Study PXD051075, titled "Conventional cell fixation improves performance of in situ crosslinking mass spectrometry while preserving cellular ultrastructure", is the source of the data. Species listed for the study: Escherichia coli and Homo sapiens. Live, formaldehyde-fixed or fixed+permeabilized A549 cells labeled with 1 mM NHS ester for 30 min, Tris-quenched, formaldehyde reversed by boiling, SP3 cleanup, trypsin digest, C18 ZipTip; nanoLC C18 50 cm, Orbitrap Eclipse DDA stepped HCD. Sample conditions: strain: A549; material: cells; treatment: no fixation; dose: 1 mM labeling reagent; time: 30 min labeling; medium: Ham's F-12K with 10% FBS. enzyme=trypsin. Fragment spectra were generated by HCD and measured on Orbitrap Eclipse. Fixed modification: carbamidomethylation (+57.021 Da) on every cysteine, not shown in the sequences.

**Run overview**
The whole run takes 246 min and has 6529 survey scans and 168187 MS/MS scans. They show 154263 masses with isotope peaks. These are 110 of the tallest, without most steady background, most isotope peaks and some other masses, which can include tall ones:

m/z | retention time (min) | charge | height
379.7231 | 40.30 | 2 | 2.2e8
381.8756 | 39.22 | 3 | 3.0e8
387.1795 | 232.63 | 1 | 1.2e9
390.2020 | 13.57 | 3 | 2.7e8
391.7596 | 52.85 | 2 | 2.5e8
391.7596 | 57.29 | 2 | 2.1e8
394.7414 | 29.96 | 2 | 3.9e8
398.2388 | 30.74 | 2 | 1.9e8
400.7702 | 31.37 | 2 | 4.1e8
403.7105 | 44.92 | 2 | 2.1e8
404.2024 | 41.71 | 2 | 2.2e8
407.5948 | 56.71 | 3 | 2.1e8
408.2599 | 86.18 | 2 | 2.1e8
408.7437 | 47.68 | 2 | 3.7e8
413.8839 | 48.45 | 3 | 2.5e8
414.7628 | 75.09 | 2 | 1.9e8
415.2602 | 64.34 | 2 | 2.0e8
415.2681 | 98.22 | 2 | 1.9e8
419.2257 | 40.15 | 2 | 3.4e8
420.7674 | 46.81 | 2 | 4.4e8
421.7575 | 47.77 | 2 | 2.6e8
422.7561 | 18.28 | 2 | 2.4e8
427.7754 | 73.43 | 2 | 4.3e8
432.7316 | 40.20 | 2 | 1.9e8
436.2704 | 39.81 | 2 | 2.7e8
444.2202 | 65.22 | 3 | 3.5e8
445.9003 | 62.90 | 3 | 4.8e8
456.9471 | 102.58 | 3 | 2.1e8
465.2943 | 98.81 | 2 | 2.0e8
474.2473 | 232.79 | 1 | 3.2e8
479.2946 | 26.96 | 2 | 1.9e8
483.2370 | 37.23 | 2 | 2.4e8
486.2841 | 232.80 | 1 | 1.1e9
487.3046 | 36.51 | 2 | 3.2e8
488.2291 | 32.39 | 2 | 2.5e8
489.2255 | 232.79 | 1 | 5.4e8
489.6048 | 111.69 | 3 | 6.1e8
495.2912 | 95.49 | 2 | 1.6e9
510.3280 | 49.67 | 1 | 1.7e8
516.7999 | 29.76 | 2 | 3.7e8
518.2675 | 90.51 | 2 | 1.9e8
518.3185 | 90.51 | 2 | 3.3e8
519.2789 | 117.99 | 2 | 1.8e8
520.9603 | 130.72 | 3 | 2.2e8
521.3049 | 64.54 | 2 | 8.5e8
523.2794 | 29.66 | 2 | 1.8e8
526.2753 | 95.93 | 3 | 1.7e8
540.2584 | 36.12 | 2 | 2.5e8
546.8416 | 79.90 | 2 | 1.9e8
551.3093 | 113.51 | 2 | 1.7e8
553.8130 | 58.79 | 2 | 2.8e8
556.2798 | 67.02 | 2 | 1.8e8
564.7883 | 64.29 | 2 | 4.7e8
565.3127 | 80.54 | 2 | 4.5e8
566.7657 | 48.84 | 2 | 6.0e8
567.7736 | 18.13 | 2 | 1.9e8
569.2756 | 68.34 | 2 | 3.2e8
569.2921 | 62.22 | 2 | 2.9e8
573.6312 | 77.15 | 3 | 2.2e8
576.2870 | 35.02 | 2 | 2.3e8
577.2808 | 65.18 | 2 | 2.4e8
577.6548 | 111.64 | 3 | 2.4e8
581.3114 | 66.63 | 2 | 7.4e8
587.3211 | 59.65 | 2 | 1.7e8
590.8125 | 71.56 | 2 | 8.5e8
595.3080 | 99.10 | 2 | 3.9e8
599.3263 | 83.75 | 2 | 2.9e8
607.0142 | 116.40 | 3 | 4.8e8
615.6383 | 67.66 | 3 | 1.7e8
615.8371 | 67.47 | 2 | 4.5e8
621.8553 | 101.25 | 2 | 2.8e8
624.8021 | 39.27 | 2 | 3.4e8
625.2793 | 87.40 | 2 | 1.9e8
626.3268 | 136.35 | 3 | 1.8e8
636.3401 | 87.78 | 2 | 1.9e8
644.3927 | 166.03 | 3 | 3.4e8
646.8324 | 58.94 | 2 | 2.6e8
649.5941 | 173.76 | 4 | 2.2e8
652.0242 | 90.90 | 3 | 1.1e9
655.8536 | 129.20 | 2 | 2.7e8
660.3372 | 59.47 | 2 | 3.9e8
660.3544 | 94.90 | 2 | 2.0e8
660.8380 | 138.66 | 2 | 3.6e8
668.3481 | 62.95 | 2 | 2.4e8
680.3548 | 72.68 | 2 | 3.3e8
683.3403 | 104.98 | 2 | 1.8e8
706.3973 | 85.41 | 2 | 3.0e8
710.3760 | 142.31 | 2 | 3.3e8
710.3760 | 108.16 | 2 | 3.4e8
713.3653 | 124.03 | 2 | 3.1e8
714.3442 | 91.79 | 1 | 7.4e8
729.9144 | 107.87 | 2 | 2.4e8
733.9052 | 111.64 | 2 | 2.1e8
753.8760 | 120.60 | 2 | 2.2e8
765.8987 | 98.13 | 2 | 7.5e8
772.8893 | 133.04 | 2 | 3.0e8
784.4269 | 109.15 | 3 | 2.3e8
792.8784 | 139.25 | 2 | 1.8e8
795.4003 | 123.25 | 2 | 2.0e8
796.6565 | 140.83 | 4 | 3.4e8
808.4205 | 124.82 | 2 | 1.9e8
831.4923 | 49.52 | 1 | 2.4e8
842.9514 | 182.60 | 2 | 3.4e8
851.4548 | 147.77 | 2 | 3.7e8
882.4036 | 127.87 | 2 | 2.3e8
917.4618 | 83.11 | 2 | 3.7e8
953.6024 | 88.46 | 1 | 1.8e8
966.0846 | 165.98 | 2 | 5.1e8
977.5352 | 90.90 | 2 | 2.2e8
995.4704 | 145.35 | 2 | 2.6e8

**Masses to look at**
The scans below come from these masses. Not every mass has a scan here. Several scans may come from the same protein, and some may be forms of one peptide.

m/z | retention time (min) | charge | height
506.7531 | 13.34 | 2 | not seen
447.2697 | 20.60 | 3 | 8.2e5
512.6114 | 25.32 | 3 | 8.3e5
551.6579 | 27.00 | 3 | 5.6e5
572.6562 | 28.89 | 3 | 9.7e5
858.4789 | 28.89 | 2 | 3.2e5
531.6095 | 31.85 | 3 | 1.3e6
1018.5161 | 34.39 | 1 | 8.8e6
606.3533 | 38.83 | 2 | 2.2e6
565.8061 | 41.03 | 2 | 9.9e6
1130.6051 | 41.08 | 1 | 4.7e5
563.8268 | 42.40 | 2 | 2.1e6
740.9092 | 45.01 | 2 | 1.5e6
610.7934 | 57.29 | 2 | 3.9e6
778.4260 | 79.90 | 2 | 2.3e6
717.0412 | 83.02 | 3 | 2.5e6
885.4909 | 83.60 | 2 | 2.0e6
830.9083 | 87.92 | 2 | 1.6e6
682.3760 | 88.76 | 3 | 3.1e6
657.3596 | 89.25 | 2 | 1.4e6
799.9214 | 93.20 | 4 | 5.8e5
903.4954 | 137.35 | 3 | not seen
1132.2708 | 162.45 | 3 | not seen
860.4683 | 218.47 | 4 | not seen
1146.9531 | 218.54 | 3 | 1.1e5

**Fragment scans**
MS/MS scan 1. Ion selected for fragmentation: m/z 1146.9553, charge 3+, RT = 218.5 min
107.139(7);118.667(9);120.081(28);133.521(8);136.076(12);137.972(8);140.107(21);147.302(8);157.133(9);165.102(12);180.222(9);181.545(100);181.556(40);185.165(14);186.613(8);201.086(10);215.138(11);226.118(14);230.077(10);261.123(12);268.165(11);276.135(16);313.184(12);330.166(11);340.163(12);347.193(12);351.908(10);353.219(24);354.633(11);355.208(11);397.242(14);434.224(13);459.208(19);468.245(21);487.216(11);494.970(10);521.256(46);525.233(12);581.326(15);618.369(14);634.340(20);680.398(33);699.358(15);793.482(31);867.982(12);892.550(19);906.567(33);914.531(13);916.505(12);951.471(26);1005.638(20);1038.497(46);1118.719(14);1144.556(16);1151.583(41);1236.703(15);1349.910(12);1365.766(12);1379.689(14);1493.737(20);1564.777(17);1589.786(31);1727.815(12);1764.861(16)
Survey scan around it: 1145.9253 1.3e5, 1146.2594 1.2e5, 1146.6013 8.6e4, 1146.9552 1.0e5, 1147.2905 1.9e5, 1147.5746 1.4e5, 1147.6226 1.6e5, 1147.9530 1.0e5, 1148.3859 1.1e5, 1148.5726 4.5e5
Peptide call: IVPAK(prop)DLVLLSEIEVAQANDIISSTEISSAEK (0.40)
What each peak is:
ion	m/z
a2	185.165
internal-VPA	268.165
y3-17	330.166
y3	347.193
internal-PAK(prop)	353.219
b7(2+)	397.242
y4	434.224
internal-SEIE	459.208
internal-PAK(prop)D	468.245
y5	521.256
internal-PAK(prop)DL	581.326
y6	634.340
b6	680.398
b7	793.482
b8	892.550
y9	951.471
b9	1005.638
y10	1038.497
b10	1118.719
y11	1151.583
y13	1379.689
y14	1493.737
y15	1564.777

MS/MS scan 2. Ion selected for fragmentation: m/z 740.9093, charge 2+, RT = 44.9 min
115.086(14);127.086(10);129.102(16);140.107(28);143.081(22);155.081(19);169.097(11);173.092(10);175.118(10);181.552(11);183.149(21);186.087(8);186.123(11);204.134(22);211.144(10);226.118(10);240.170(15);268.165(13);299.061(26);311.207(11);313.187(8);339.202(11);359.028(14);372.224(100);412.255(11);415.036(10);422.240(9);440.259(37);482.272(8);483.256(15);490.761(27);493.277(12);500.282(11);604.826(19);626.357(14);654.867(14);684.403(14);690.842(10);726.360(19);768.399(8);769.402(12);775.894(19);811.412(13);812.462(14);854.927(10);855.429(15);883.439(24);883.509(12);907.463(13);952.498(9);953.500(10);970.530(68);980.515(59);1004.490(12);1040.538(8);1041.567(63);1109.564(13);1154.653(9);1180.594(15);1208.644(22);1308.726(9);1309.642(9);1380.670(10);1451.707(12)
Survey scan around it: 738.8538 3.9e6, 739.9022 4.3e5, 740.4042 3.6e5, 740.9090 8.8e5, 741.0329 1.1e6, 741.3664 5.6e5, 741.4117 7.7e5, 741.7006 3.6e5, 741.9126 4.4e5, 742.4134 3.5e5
Peptide call: TAGPIASAQK(prop)QPAGK (0.90)
What each peak is:
ion	m/z
y1-18	129.102
b2-18	155.081
b2	173.092
y2-18	186.123
y2	204.134
internal-AGP	226.118
internal-GPI	268.165
internal-AGPI	339.202
y4	372.224
b5-18	422.240
y5-17	483.256
b6-18	493.277
y5	500.282
y12(2+)	626.357
y13(2+)	654.867
y6	684.403
y7	812.462
y9-17	953.500
y9	970.530
y10	1041.567
y11	1154.653
y13	1308.726

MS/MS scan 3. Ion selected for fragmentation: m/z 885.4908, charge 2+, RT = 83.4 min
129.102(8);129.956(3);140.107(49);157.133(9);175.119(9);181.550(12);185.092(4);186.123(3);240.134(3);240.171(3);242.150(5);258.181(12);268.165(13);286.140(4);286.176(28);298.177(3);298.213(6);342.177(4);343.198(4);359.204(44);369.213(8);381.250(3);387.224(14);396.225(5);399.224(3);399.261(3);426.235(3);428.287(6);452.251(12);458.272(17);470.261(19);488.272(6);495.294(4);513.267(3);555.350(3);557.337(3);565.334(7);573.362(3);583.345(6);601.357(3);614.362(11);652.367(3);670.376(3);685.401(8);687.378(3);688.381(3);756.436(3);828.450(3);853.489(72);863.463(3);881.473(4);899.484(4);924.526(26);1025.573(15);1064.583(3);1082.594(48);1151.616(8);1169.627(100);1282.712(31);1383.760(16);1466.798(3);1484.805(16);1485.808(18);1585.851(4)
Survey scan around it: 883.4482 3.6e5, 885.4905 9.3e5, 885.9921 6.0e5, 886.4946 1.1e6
Peptide call: K(prop)TTTLSGTAPAAGVVPSR (0.90)
What each peak is:
ion	m/z
a1	157.133
y1	175.119
internal-PS	185.092
internal-APA	240.134
a2	258.181
b2-18	268.165
b2	286.176
y3-17	342.177
y3	359.204
b3-18	369.213
b3	387.224
internal-PAAGV	396.225
y4	458.272
b4-18	470.261
b4	488.272
internal-PAAGVV	495.294
y5	557.337
a5	573.362
b5-18	583.345
b5	601.357
y6	614.362
b6-18	670.376
y7	685.401
b6	688.381
y8	756.436
b8-18	828.450
y9	853.489
b9-18	899.484
y10	924.526
y11	1025.573
y12-18	1064.583
y12	1082.594
y13-18	1151.616
y13	1169.627
y14	1282.712
y15	1383.760
y16-18	1466.798
y16	1484.805
y16 13C	1485.808
y17	1585.851

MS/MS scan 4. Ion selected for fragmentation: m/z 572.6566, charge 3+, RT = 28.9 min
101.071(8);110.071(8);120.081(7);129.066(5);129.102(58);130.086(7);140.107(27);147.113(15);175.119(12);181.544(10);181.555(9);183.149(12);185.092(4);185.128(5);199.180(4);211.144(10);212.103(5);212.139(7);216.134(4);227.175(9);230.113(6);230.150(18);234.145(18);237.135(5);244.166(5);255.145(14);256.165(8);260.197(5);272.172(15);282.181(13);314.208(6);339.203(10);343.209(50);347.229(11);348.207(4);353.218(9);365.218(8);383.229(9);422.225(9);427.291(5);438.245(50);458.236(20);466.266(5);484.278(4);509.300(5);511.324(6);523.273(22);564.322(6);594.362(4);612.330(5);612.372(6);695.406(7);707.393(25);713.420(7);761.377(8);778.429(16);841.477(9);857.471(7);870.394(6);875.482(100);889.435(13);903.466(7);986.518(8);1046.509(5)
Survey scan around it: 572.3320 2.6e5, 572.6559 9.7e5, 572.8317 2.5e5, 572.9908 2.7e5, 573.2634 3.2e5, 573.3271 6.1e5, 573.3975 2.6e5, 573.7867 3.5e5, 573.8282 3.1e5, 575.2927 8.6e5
Peptide call: TKPLATTQPAK(prop)TSTSK (0.90)
What each peak is:
ion	m/z
Imm-Q	101.071
y1-18	129.102
y1-17	130.086
y1	147.113
internal-PL-28	183.149
internal-LA	185.128
internal-PL	211.144
internal-TQ-18	212.103
b2-18	212.139
y2-18	216.134
internal-TQ	230.113
b2	230.150
y2	234.145
b5(2+)	256.165
internal-PLA	282.181
b7-18(2+)	348.207
internal-PAK(prop)	353.218
internal-PLAT	383.229
y4	422.225
y8(2+)	438.245
internal-PLATT	484.278
b5	511.324
y5	523.273
b6-18	594.362
b6	612.372
b7-18	695.406
y6	707.393
b7	713.420
y7	778.429
b8	841.477
y8-18	857.471
y8	875.482
y9-17	986.518

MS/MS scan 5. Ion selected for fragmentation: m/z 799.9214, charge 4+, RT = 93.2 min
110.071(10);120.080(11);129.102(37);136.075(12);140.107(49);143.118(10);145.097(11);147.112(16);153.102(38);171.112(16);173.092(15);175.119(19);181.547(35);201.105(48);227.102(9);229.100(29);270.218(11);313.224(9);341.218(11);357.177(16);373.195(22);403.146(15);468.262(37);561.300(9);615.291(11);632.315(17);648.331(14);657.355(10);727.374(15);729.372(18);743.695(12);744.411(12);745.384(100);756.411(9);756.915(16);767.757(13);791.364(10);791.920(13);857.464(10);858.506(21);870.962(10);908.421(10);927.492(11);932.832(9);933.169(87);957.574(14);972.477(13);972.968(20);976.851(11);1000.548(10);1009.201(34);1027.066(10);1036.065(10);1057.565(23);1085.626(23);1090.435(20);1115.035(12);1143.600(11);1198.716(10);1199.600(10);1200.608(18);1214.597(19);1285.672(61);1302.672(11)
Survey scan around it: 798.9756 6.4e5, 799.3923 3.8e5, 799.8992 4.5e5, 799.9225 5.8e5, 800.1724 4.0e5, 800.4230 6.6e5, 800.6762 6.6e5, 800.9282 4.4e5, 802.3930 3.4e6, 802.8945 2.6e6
Peptide call: no reliable match

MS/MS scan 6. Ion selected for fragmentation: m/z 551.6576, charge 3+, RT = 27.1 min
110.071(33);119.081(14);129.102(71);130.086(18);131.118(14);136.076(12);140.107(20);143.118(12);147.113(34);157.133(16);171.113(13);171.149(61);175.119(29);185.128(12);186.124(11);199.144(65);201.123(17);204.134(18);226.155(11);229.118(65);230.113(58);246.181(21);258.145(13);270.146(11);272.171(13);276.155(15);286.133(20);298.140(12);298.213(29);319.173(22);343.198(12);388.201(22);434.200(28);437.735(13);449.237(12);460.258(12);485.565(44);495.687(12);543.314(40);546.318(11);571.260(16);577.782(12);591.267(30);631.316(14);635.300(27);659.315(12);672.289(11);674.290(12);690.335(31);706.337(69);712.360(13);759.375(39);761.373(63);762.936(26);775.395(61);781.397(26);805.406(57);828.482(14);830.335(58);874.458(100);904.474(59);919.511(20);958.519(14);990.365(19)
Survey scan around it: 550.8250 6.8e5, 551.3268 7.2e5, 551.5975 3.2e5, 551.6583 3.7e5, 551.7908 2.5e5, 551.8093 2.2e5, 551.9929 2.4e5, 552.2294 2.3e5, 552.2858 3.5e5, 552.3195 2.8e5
Peptide call: K(prop)PTAIKTEGKPAEVK (0.15); KPTAIKTEGK(prop)PAEVK (0.10); KPTAIK(prop)TEGKPAEVK (0.05)
What each peak is (best match):
ion	m/z
y1-18	129.102
y1-17	130.086
y1	147.113
a1	157.133
y2	246.181
y5	543.314
y9	958.519

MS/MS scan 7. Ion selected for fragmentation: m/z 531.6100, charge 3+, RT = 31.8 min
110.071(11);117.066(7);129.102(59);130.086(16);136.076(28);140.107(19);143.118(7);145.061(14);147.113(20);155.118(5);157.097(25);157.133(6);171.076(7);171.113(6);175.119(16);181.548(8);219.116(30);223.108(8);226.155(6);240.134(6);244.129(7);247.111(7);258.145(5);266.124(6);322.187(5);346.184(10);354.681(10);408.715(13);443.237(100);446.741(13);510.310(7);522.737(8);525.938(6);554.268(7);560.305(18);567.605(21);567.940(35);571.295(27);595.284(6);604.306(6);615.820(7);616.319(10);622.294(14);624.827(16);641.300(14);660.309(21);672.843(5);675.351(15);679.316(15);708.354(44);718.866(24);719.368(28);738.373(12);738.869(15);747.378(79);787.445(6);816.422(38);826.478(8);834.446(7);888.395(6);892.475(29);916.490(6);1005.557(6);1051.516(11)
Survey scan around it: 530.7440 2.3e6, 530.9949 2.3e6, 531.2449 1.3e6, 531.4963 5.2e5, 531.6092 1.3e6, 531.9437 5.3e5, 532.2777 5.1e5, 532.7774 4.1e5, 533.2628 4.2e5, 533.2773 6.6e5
Peptide call: VGSTENIK(prop)HQPGGGR (0.90)
What each peak is:
ion	m/z
Imm-H	110.071
internal-GS-28	117.066
a2	129.102
internal-GS	145.061
b2	157.097
y1	175.119
b3	244.129
internal-HQ	266.124
internal-K(prop)H	322.187
y4	346.184
y7(2+)	354.681
y5	443.237
y8(2+)	446.741
prec-17(3+)	525.938
y6-17	554.268
y10(2+)	560.305
y6	571.295
y11-17(2+)	616.319
y11(2+)	624.827
y12(2+)	675.351
y7	708.354
y13(2+)	718.866
y13(2+) 13C	719.368
y14-18(2+)	738.373
y14-17(2+)	738.869
y14(2+)	747.378
y8	892.475
y9	1005.557

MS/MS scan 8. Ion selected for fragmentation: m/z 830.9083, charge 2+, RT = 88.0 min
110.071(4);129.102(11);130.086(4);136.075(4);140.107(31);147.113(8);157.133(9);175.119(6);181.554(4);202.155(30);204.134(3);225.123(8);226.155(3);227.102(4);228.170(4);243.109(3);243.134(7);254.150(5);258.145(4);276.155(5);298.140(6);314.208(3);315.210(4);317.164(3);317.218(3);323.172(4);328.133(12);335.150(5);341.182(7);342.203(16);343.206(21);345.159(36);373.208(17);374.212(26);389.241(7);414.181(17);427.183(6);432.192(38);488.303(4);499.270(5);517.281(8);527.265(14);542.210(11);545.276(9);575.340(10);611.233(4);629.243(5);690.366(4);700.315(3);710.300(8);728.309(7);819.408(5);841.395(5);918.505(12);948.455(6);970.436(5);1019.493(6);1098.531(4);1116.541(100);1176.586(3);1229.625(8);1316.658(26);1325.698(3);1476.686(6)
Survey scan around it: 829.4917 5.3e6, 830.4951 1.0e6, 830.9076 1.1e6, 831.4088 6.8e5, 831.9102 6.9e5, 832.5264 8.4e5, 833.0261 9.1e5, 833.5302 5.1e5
Peptide call: K(prop)CSLPAEEDSVLEK (0.90)
What each peak is:
ion	m/z
y1-18	129.102
y1-17	130.086
y1	147.113
a1	157.133
internal-LE-18	225.123
internal-LE	243.134
y2-18	258.145
y2	276.155
internal-PAE	298.140
a2	317.164
b2-17	328.133
internal-VLE	342.203
b2	345.159
y3	389.241
b3-18	414.181
internal-PAEE	427.183
b3	432.192
y4	488.303
a4	517.281
b4-18	527.265
internal-PAEED	542.210
b4	545.276
y5	575.340
internal-PAEEDS	629.243
y6	690.366
y7	819.408
y8	948.455
y9	1019.493
y10-18	1098.531
y10	1116.541
y11	1229.625
y12	1316.658
y13	1476.686

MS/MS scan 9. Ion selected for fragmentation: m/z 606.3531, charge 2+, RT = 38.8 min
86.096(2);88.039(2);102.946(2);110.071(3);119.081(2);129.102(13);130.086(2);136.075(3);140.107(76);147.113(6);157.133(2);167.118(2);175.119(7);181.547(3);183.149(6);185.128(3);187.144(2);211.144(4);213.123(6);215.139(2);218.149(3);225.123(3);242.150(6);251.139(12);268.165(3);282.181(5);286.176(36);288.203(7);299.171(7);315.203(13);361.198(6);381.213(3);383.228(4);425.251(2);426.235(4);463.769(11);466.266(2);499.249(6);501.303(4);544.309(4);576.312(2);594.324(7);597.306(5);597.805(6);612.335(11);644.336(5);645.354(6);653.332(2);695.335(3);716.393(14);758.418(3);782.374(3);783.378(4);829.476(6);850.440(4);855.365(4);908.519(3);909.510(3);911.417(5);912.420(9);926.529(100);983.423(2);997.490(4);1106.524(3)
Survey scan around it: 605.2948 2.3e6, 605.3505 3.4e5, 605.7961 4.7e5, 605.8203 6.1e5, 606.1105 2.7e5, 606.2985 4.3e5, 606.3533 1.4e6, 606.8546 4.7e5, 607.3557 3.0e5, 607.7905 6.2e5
Peptide call: TK(prop)PLATTQPAK (0.90)
What each peak is:
ion	m/z
Imm-L/I	86.096
y1-18	129.102
y1-17	130.086
y1	147.113
internal-LA-28	157.133
internal-PL-28	183.149
internal-LA	185.128
internal-PL	211.144
y2	218.149
b2-18	268.165
internal-K(prop)P	282.181
b2	286.176
y3	315.203
b3	383.228
y4-18	425.251
y4-17	426.235
y9(2+)	463.769
y5	544.309
internal-PLATTQ	612.335
y6	645.354
y7	716.393
y8	829.476
y9-18	908.519
y9-17	909.510
y9	926.529

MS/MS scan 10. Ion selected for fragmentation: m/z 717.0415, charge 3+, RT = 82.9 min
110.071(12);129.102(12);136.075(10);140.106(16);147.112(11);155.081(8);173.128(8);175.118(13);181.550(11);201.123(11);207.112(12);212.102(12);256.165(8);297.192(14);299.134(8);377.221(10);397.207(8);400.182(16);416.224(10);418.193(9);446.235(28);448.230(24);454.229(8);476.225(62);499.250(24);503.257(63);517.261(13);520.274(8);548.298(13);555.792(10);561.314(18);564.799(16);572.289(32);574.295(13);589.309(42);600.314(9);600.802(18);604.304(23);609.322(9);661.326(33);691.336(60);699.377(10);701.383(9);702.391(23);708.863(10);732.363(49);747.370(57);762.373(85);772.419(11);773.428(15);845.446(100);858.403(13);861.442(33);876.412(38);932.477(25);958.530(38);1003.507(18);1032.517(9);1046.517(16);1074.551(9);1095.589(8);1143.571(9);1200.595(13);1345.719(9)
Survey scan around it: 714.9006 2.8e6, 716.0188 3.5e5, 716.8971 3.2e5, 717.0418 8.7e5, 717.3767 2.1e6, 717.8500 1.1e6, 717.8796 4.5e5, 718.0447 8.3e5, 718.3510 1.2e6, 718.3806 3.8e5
Peptide call: STQTVAK(prop)TTTAAAVASTGPSSR (0.90)
What each peak is:
ion	m/z
y1	175.118
b3-18	299.134
b4-18	400.182
b4	418.193
y4	446.235
b5-18	499.250
y5	503.257
b5	517.261
b11-18(2+)	564.799
b12-18(2+)	600.314
y6	604.304
b12(2+)	609.322
y7	691.336
y8	762.373
b7	772.419
y9	861.442
y10	932.477
y11	1003.507
y12	1074.551

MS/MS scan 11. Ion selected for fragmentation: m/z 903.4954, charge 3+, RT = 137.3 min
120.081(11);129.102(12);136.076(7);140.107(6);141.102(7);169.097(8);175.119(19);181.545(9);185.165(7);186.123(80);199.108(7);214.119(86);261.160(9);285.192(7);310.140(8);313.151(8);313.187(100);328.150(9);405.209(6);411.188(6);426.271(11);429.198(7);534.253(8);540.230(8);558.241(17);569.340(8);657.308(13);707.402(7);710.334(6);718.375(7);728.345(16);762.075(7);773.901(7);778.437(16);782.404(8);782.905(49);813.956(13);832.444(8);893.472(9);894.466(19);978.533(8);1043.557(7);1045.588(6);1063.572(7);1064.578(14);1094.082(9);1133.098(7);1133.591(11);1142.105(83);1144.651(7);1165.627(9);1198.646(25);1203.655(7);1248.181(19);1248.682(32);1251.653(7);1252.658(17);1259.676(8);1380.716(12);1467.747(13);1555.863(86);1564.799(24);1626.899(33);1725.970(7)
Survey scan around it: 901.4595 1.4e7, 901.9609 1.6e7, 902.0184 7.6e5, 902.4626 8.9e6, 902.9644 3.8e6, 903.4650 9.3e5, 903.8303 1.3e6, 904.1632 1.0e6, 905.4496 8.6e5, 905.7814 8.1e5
Peptide call: NVVLPTETEVAPAKDVTLLK(prop)ETER (0.85)
What each peak is:
ion	m/z
internal-AP-28	141.102
internal-AP	169.097
y1	175.119
a2	186.123
internal-PT	199.108
b2	214.119
a3	285.192
internal-PTE-18	310.140
b3	313.187
internal-PTE	328.150
y3	405.209
b4	426.271
internal-PTET	429.198
y4	534.253
internal-PTETE	558.241
internal-PTETEV	657.308
y5	718.375
b15-18(2+)	773.901
y13(2+)	778.437
b15(2+)	782.905
y14(2+)	813.956
b16(2+)	832.444
y17(2+)	978.533
y8	1045.588
y20-18(2+)	1133.098
y20-17(2+)	1133.591
y20(2+)	1142.105
y9	1144.651
y21(2+)	1198.646
y22(2+)	1248.181
y22(2+) 13C	1248.682
y10	1259.676
y13	1555.863
y14	1626.899
y15	1725.970

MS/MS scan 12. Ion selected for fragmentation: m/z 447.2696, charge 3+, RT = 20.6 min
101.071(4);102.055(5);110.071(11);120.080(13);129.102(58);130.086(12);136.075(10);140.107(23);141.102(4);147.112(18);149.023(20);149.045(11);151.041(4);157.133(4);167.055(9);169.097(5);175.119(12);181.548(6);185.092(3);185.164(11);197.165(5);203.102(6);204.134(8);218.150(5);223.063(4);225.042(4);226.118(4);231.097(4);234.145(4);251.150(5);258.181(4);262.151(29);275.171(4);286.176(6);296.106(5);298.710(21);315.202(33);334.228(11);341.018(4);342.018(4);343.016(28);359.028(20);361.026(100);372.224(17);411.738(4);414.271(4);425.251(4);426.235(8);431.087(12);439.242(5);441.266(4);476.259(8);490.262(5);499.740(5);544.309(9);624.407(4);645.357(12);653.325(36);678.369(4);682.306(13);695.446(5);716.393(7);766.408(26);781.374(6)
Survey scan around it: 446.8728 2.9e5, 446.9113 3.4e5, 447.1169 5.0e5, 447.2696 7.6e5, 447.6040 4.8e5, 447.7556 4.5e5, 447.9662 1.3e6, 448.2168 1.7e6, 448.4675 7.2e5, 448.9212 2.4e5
Relative to scan 9, this peptide measures about 128.10 Da heavier. Recurring here: scan 9's y1, y2, y3, y5, y6 and y7. Shifted by that mass: scan 9's b2 to 414.271 (b3 here).
Peptide call: K(prop)TKPLATTQPAK (0.85)
What each peak is:
ion	m/z
Imm-Q	101.071
y1-18	129.102
y1-17	130.086
y1	147.112
a1	157.133
y2	218.150
a2	258.181
b2	286.176
y3	315.202
b3	414.271
y4-18	425.251
y4-17	426.235
prec-18(3+)	441.266
y5	544.309
b5	624.407
y6	645.357
b6	695.446
y7	716.393

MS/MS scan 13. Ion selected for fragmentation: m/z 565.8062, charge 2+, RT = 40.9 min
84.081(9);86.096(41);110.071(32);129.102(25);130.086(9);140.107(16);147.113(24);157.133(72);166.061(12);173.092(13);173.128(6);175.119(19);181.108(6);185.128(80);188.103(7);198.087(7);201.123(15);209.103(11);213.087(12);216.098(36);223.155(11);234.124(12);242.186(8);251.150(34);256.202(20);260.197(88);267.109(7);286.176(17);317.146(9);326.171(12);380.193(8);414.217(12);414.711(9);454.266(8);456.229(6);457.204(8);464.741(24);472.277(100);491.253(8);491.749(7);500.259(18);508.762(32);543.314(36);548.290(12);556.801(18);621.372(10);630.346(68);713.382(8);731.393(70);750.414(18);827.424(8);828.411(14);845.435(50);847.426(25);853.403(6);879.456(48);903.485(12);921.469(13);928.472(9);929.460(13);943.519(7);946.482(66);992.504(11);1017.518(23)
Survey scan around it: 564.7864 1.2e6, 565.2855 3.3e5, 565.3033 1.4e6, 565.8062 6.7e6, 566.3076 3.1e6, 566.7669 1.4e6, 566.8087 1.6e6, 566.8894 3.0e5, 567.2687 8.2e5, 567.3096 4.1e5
Peptide call: LATNTSAPDLK (0.99)
What each peak is:
ion	m/z
Imm-K-17	84.081
Imm-L/I	86.096
y1-18	129.102
y1-17	130.086
y1	147.113
a2	157.133
internal-AT	173.092
b2	185.128
internal-TN-28	188.103
internal-TN-18	198.087
internal-PD	213.087
internal-TN	216.098
y2-18	242.186
y2	260.197
b3	286.176
internal-TNT	317.146
internal-PDL	326.171
y8-18(2+)	414.217
y8-17(2+)	414.711
y4-18	454.266
y9-18(2+)	464.741
y4	472.277
y10-18(2+)	500.259
y5	543.314
prec-18(2+)	556.801
y6	630.346
y7-18	713.382
y7	731.393
y8-18	827.424
y8-17	828.411
y8	845.435
b9-18	853.403
y9-18	928.472
y9-17	929.460
y9	946.482
y10	1017.518

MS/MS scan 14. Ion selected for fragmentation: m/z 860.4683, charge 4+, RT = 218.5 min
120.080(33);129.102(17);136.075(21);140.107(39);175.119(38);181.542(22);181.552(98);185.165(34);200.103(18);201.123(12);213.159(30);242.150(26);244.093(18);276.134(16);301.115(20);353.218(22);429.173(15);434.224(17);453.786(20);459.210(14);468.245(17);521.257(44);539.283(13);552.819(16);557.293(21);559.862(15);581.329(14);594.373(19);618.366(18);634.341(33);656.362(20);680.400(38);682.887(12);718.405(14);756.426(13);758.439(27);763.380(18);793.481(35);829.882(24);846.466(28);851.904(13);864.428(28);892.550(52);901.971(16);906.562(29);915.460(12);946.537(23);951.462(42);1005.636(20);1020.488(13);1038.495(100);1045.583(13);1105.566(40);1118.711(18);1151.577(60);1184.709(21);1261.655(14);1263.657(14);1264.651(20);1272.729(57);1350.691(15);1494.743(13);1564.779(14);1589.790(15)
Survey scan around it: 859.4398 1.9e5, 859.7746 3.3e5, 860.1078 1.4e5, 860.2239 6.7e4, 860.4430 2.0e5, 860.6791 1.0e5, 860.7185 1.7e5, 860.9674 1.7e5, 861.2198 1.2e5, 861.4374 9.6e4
Peptide call: IVPAK(prop)DLVLLSEIEVAQANDIISSTEISSAEK (0.85)
What each peak is:
ion	m/z
y1-18	129.102
a2	185.165
b2	213.159
internal-AND	301.115
internal-PAK(prop)	353.218
internal-QAND	429.173
y4	434.224
internal-SEIE	459.210
internal-PAK(prop)D	468.245
y5	521.257
b10(2+)	559.862
internal-PAK(prop)DL	581.329
b11-18(2+)	594.373
y6	634.341
b6	680.400
y7	763.380
b7	793.481
y8	864.428
b8	892.550
y9	951.462
b9	1005.636
y10-18	1020.488
y10	1038.495
b10	1118.711
y11	1151.577
y12	1264.651
y15	1564.779

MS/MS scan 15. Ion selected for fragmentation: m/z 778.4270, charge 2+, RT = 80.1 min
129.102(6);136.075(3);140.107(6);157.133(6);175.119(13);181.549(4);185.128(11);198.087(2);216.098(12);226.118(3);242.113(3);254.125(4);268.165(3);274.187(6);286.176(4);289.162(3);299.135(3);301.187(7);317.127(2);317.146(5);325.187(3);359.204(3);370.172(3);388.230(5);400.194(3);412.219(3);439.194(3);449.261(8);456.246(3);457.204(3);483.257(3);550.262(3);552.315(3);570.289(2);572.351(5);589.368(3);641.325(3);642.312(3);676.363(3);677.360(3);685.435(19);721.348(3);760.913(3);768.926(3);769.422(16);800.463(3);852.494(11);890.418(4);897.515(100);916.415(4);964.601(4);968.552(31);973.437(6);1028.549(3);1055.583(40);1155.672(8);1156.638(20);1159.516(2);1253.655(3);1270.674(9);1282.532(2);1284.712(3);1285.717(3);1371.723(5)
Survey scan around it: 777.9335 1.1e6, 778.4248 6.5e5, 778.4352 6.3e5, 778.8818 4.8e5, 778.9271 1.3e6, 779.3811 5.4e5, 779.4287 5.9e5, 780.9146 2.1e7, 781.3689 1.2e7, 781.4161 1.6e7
Relative to scan 13, the neutral mass is about 425.24 Da heavier. Shared peaks include scan 13's b2 and b3. Moved by the same mass: that scan's y1 to 572.351 (y4 here), y2 to 685.435 (y5 here), y4 to 897.515 (y7 here), y5 to 968.552 (y8 here), y6 to 1055.583 (y9 here).
Peptide call: LATNTSAPDLK(prop)NVR (0.90)
What each peak is:
ion	m/z
a2	157.133
y1	175.119
b2	185.128
internal-TN-18	198.087
internal-TN	216.098
b3-18	268.165
y2	274.187
b3	286.176
internal-TNT-18	299.135
internal-TNT	317.146
y3	388.230
y7(2+)	449.261
b5-18	483.257
b6-18	570.289
y4	572.351
b7-18	641.325
b7-17	642.312
y12-18(2+)	677.360
y5	685.435
prec-18(2+)	769.422
y6	800.463
y7	897.515
y8	968.552
y9	1055.583
y10	1156.638
y11-17	1253.655
y11	1270.674
y12	1371.723

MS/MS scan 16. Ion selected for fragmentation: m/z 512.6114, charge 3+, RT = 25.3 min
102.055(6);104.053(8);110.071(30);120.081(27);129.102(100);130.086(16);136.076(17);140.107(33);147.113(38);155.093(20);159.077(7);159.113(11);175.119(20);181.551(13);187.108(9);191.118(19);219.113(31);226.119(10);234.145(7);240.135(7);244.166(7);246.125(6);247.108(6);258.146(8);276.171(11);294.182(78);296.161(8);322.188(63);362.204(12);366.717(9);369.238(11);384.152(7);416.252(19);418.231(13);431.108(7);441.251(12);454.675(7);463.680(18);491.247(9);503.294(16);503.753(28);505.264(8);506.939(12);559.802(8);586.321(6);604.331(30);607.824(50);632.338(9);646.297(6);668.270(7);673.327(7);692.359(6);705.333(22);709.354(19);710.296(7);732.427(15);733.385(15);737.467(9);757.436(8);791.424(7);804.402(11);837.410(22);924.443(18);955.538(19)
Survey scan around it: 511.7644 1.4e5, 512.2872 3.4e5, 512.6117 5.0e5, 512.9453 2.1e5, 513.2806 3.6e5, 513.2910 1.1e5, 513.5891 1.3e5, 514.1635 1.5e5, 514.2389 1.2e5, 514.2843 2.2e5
Peptide call: HK(prop)PGGGDVKIESQK (0.90)
What each peak is:
ion	m/z
Imm-E	102.055
Imm-H	110.071
y1-18	129.102
y1-17	130.086
y1	147.113
y4(2+)	246.125
y2-17	258.146
b2	322.188
y3	362.204
y6(2+)	366.717
internal-PGGGD	384.152
y7(2+)	416.252
y4	491.247
prec-17(3+)	506.939
y5-18	586.321
y5	604.331
y12(2+)	607.824
b7	705.333
y6	732.427
b8	804.402

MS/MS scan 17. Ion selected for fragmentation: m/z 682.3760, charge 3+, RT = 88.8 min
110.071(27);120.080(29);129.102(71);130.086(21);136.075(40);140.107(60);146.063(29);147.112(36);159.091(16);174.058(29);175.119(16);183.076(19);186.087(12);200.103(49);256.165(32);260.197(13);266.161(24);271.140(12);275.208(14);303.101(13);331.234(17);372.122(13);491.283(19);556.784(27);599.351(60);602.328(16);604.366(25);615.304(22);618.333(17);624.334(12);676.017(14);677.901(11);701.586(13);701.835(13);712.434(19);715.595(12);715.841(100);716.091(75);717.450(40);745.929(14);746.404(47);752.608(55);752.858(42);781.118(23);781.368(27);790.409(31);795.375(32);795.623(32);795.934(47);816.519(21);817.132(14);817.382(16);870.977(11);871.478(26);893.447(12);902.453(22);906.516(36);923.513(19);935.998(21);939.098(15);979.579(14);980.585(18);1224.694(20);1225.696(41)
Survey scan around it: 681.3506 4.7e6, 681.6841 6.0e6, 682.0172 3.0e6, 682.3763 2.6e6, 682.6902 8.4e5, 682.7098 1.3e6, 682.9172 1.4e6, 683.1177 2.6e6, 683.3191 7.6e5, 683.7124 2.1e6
Peptide call: AQAK(prop)VGSLDNVGHLPAGGAVK (0.40)
What each peak is:
ion	m/z
Imm-H	110.071
y1-18	129.102
y1-17	130.086
y1	147.112
b2-17	183.076
internal-AGG	186.087
b2	200.103
b3	271.140
y7	599.351
y8	712.434
y16(2+)	746.404
y17(2+)	795.934
y10	906.516
y19(2+)	923.513

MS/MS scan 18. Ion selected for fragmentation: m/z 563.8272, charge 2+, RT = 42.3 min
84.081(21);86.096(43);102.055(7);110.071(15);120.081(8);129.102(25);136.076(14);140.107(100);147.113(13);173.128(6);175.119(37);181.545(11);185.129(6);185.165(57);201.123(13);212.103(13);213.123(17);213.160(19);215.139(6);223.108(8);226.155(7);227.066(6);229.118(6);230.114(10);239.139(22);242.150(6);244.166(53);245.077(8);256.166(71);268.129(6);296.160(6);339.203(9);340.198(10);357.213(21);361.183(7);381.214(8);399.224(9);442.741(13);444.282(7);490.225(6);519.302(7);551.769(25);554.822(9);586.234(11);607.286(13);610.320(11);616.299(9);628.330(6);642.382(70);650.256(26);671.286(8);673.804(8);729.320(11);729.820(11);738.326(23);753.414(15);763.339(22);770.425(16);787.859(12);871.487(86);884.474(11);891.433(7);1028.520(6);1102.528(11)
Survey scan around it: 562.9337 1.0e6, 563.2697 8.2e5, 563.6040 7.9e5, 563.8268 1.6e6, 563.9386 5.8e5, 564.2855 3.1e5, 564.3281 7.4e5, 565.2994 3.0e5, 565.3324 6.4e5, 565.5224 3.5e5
Peptide call: AK(prop)TQPTSLPK (0.90)
What each peak is:
ion	m/z
Imm-K-17	84.081
Imm-L/I	86.096
y1-18	129.102
y1	147.113
y2-18	226.155
b2-17	239.139
y2	244.166
b2	256.166
b3-18	339.203
b3	357.213
internal-PTSL	399.224
y4	444.282
y9-18(2+)	519.302
prec-18(2+)	554.822
y6	642.382
y7-17	753.414
y8	871.487

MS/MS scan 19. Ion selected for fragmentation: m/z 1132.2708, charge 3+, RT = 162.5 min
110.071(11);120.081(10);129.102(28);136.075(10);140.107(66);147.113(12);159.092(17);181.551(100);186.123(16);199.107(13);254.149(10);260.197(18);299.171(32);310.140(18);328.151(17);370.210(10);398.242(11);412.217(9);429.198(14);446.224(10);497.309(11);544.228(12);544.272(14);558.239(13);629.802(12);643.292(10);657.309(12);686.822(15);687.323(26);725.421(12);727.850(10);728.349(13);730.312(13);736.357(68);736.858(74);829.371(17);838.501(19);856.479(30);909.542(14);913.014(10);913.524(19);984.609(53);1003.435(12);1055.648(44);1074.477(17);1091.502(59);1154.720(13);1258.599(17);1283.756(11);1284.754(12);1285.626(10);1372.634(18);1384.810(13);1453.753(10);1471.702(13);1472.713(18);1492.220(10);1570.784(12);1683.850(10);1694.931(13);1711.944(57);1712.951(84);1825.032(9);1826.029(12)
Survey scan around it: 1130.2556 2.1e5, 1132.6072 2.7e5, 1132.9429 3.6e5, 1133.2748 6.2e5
Peptide call: PWTETDVSSAK(prop)NVVLPTETEVAPAKDVTLLK (0.40); WPTETDVSSAK(prop)NVVLPTETEVAPAKDVTLLK (0.15)
What each peak is (best match):
ion	m/z
y1-18	129.102
y1	147.113
Imm-W	159.092
y2	260.197
internal-PTE-18	310.140
internal-PTE	328.151
internal-AK(prop)N	370.210
internal-K(prop)NV	398.242
internal-PAKD	412.217
internal-PTET	429.198
internal-K(prop)NVV	497.309
internal-PTETE	558.239
b11(2+)	629.802
internal-PTETEV	657.309
b12(2+)	686.822
b13-17(2+)	727.850
b13-17(2+) 13C	728.349
b6	730.312
b13(2+)	736.357
b13(2+) 13C	736.858
b7	829.371
y16(2+)	856.479
y17(2+)	913.014
y9	984.609
b9	1003.435
y10	1055.648
b10	1074.477
y11	1154.720
b11	1258.599
y12	1283.756
y12 13C	1284.754
b12	1372.634
y13	1384.810
b13	1471.702
b13 13C	1472.713
b14	1570.784
b15	1683.850
y16-17	1694.931
y16	1711.944
y16 13C	1712.951
y17	1825.032
y17 13C	1826.029

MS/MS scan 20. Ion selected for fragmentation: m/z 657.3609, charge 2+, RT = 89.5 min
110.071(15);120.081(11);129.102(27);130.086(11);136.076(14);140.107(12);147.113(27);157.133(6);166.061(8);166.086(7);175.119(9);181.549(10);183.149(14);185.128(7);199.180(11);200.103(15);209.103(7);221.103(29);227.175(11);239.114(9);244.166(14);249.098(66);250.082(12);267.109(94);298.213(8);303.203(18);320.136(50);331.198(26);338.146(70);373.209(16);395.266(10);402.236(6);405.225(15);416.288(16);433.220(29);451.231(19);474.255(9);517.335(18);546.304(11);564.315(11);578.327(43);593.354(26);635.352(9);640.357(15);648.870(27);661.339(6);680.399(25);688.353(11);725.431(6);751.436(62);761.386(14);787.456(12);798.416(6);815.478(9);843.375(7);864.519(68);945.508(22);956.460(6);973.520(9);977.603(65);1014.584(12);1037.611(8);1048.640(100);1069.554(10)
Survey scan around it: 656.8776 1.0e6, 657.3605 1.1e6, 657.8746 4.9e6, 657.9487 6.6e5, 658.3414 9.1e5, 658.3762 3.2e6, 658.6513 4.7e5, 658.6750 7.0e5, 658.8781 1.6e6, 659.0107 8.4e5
Peptide call: ASPIK(prop)MDLAPSK (0.40)
What each peak is:
ion	m/z
y1-18	129.102
y1-17	130.086
y1	147.113
y3	331.198
y4	402.236
y10(2+)	578.327
y7	761.386
y8	945.508

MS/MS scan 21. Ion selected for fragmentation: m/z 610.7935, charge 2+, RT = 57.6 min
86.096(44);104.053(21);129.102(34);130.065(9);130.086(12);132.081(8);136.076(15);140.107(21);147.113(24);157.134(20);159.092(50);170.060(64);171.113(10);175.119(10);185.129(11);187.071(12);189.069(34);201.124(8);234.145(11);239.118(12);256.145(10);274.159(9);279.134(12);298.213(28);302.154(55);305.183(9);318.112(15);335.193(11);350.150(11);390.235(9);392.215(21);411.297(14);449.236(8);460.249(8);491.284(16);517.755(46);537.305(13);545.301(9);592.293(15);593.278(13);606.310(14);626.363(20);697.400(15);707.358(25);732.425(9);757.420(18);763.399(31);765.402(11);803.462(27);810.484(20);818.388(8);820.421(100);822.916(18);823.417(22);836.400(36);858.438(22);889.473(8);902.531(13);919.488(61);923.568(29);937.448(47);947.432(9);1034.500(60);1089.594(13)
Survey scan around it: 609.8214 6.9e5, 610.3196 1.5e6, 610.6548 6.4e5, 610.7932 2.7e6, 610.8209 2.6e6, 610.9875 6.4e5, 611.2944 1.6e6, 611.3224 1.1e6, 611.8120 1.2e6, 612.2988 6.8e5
Peptide call: WPTETDVSSAK (0.99)
What each peak is:
ion	m/z
y1-18	129.102
y1-17	130.086
y1	147.113
Imm-W	159.092
y2-17	201.124
a2	256.145
y3	305.183
y4	392.215
y5	491.284
y10(2+)	517.755
y6	606.310
y7	707.358
y8-18	818.388
y8	836.400
y9	937.448
y10	1034.500
Probably mixed in: MGIVGPEFKDK/2 at m/z 610.82, with b2 189.069, b3 302.154, y3 390.235, y4 537.305, y6 763.399, y7 820.421, y8 919.488, y10 1089.594

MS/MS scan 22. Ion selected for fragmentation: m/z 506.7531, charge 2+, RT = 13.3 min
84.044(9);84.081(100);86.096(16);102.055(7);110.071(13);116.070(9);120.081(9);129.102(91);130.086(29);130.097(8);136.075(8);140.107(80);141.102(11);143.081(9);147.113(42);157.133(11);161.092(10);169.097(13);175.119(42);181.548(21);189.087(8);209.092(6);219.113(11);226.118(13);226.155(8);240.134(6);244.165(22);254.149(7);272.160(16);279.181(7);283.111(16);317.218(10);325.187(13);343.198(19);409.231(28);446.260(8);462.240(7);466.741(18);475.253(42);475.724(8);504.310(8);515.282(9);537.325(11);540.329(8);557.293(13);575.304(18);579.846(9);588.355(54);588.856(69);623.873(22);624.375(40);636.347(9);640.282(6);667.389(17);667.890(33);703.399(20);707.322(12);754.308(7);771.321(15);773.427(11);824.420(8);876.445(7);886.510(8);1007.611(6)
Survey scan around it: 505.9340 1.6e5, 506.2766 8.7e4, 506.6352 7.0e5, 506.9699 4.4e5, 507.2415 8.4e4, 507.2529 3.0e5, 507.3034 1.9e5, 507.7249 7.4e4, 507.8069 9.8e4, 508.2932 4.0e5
Peptide call: STSTSSMK(prop)K (0.35)
What each peak is:
ion	m/z
Imm-K-17	84.081
y1-18	129.102
y1-17	130.086
y1	147.113
a2	161.092
b2	189.087
y5	636.347
y7	824.420

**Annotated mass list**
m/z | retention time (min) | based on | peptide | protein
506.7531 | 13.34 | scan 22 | STSTSSMK(prop)K (only a guess) | MAP4, if the peptide is right
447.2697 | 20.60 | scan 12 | K(prop)TKPLATTQPAK | MAP4
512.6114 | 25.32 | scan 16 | HK(prop)PGGGDVKIESQK | MAP4
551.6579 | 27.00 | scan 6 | K(prop)PTAIKTEGKPAEVK (only a guess) | MAP4, if the peptide is right
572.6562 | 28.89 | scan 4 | TKPLATTQPAK(prop)TSTSK | MAP4
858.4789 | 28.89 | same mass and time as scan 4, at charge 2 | TKPLATTQPAK(prop)TSTSK | MAP4
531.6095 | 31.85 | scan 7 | VGSTENIK(prop)HQPGGGR | MAP4
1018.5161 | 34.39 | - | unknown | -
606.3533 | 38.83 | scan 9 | TK(prop)PLATTQPAK | MAP4
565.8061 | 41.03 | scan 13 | LATNTSAPDLK | MAP4
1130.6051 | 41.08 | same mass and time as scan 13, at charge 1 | LATNTSAPDLK | MAP4
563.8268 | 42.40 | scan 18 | AK(prop)TQPTSLPK | MAP4
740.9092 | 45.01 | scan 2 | TAGPIASAQK(prop)QPAGK | MAP4
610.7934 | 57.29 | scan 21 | WPTETDVSSAK | MAP4
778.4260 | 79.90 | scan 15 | LATNTSAPDLK(prop)NVR | MAP4
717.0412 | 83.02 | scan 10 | STQTVAK(prop)TTTAAAVASTGPSSR | MAP4
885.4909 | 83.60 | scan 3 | K(prop)TTTLSGTAPAAGVVPSR | MAP4
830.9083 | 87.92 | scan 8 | K(prop)CSLPAEEDSVLEK | MAP4
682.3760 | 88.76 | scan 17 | AQAK(prop)VGSLDNVGHLPAGGAVK (only a guess) | MAP4, if the peptide is right
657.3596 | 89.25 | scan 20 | ASPIK(prop)MDLAPSK (only a guess) | MAP4, if the peptide is right
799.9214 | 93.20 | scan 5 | unknown | -
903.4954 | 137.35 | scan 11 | NVVLPTETEVAPAKDVTLLK(prop)ETER | MAP4
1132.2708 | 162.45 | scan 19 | PWTETDVSSAK(prop)NVVLPTETEVAPAKDVTLLK (only a guess) | -
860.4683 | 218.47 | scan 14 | IVPAK(prop)DLVLLSEIEVAQANDIISSTEISSAEK | MAP4
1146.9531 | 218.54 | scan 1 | IVPAK(prop)DLVLLSEIEVAQANDIISSTEISSAEK (only a guess) | MAP4, if the peptide is right

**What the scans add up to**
- Scans 2, 3, 4, 7, 8, 9, 10, 11, 12, 13, 14, 15, 16, 18 and 21: 15 peptides of Microtubule-associated protein 4 (MAP4, P27816). These scans cover residues 322-356, 404-435, 634-647, 700-726, 803-824, 871-888, 923-936, 939-953, 977-991 and 1047-1060 of its 1152 residues. Scans 1, 6, 17, 20 and 22 may belong here too.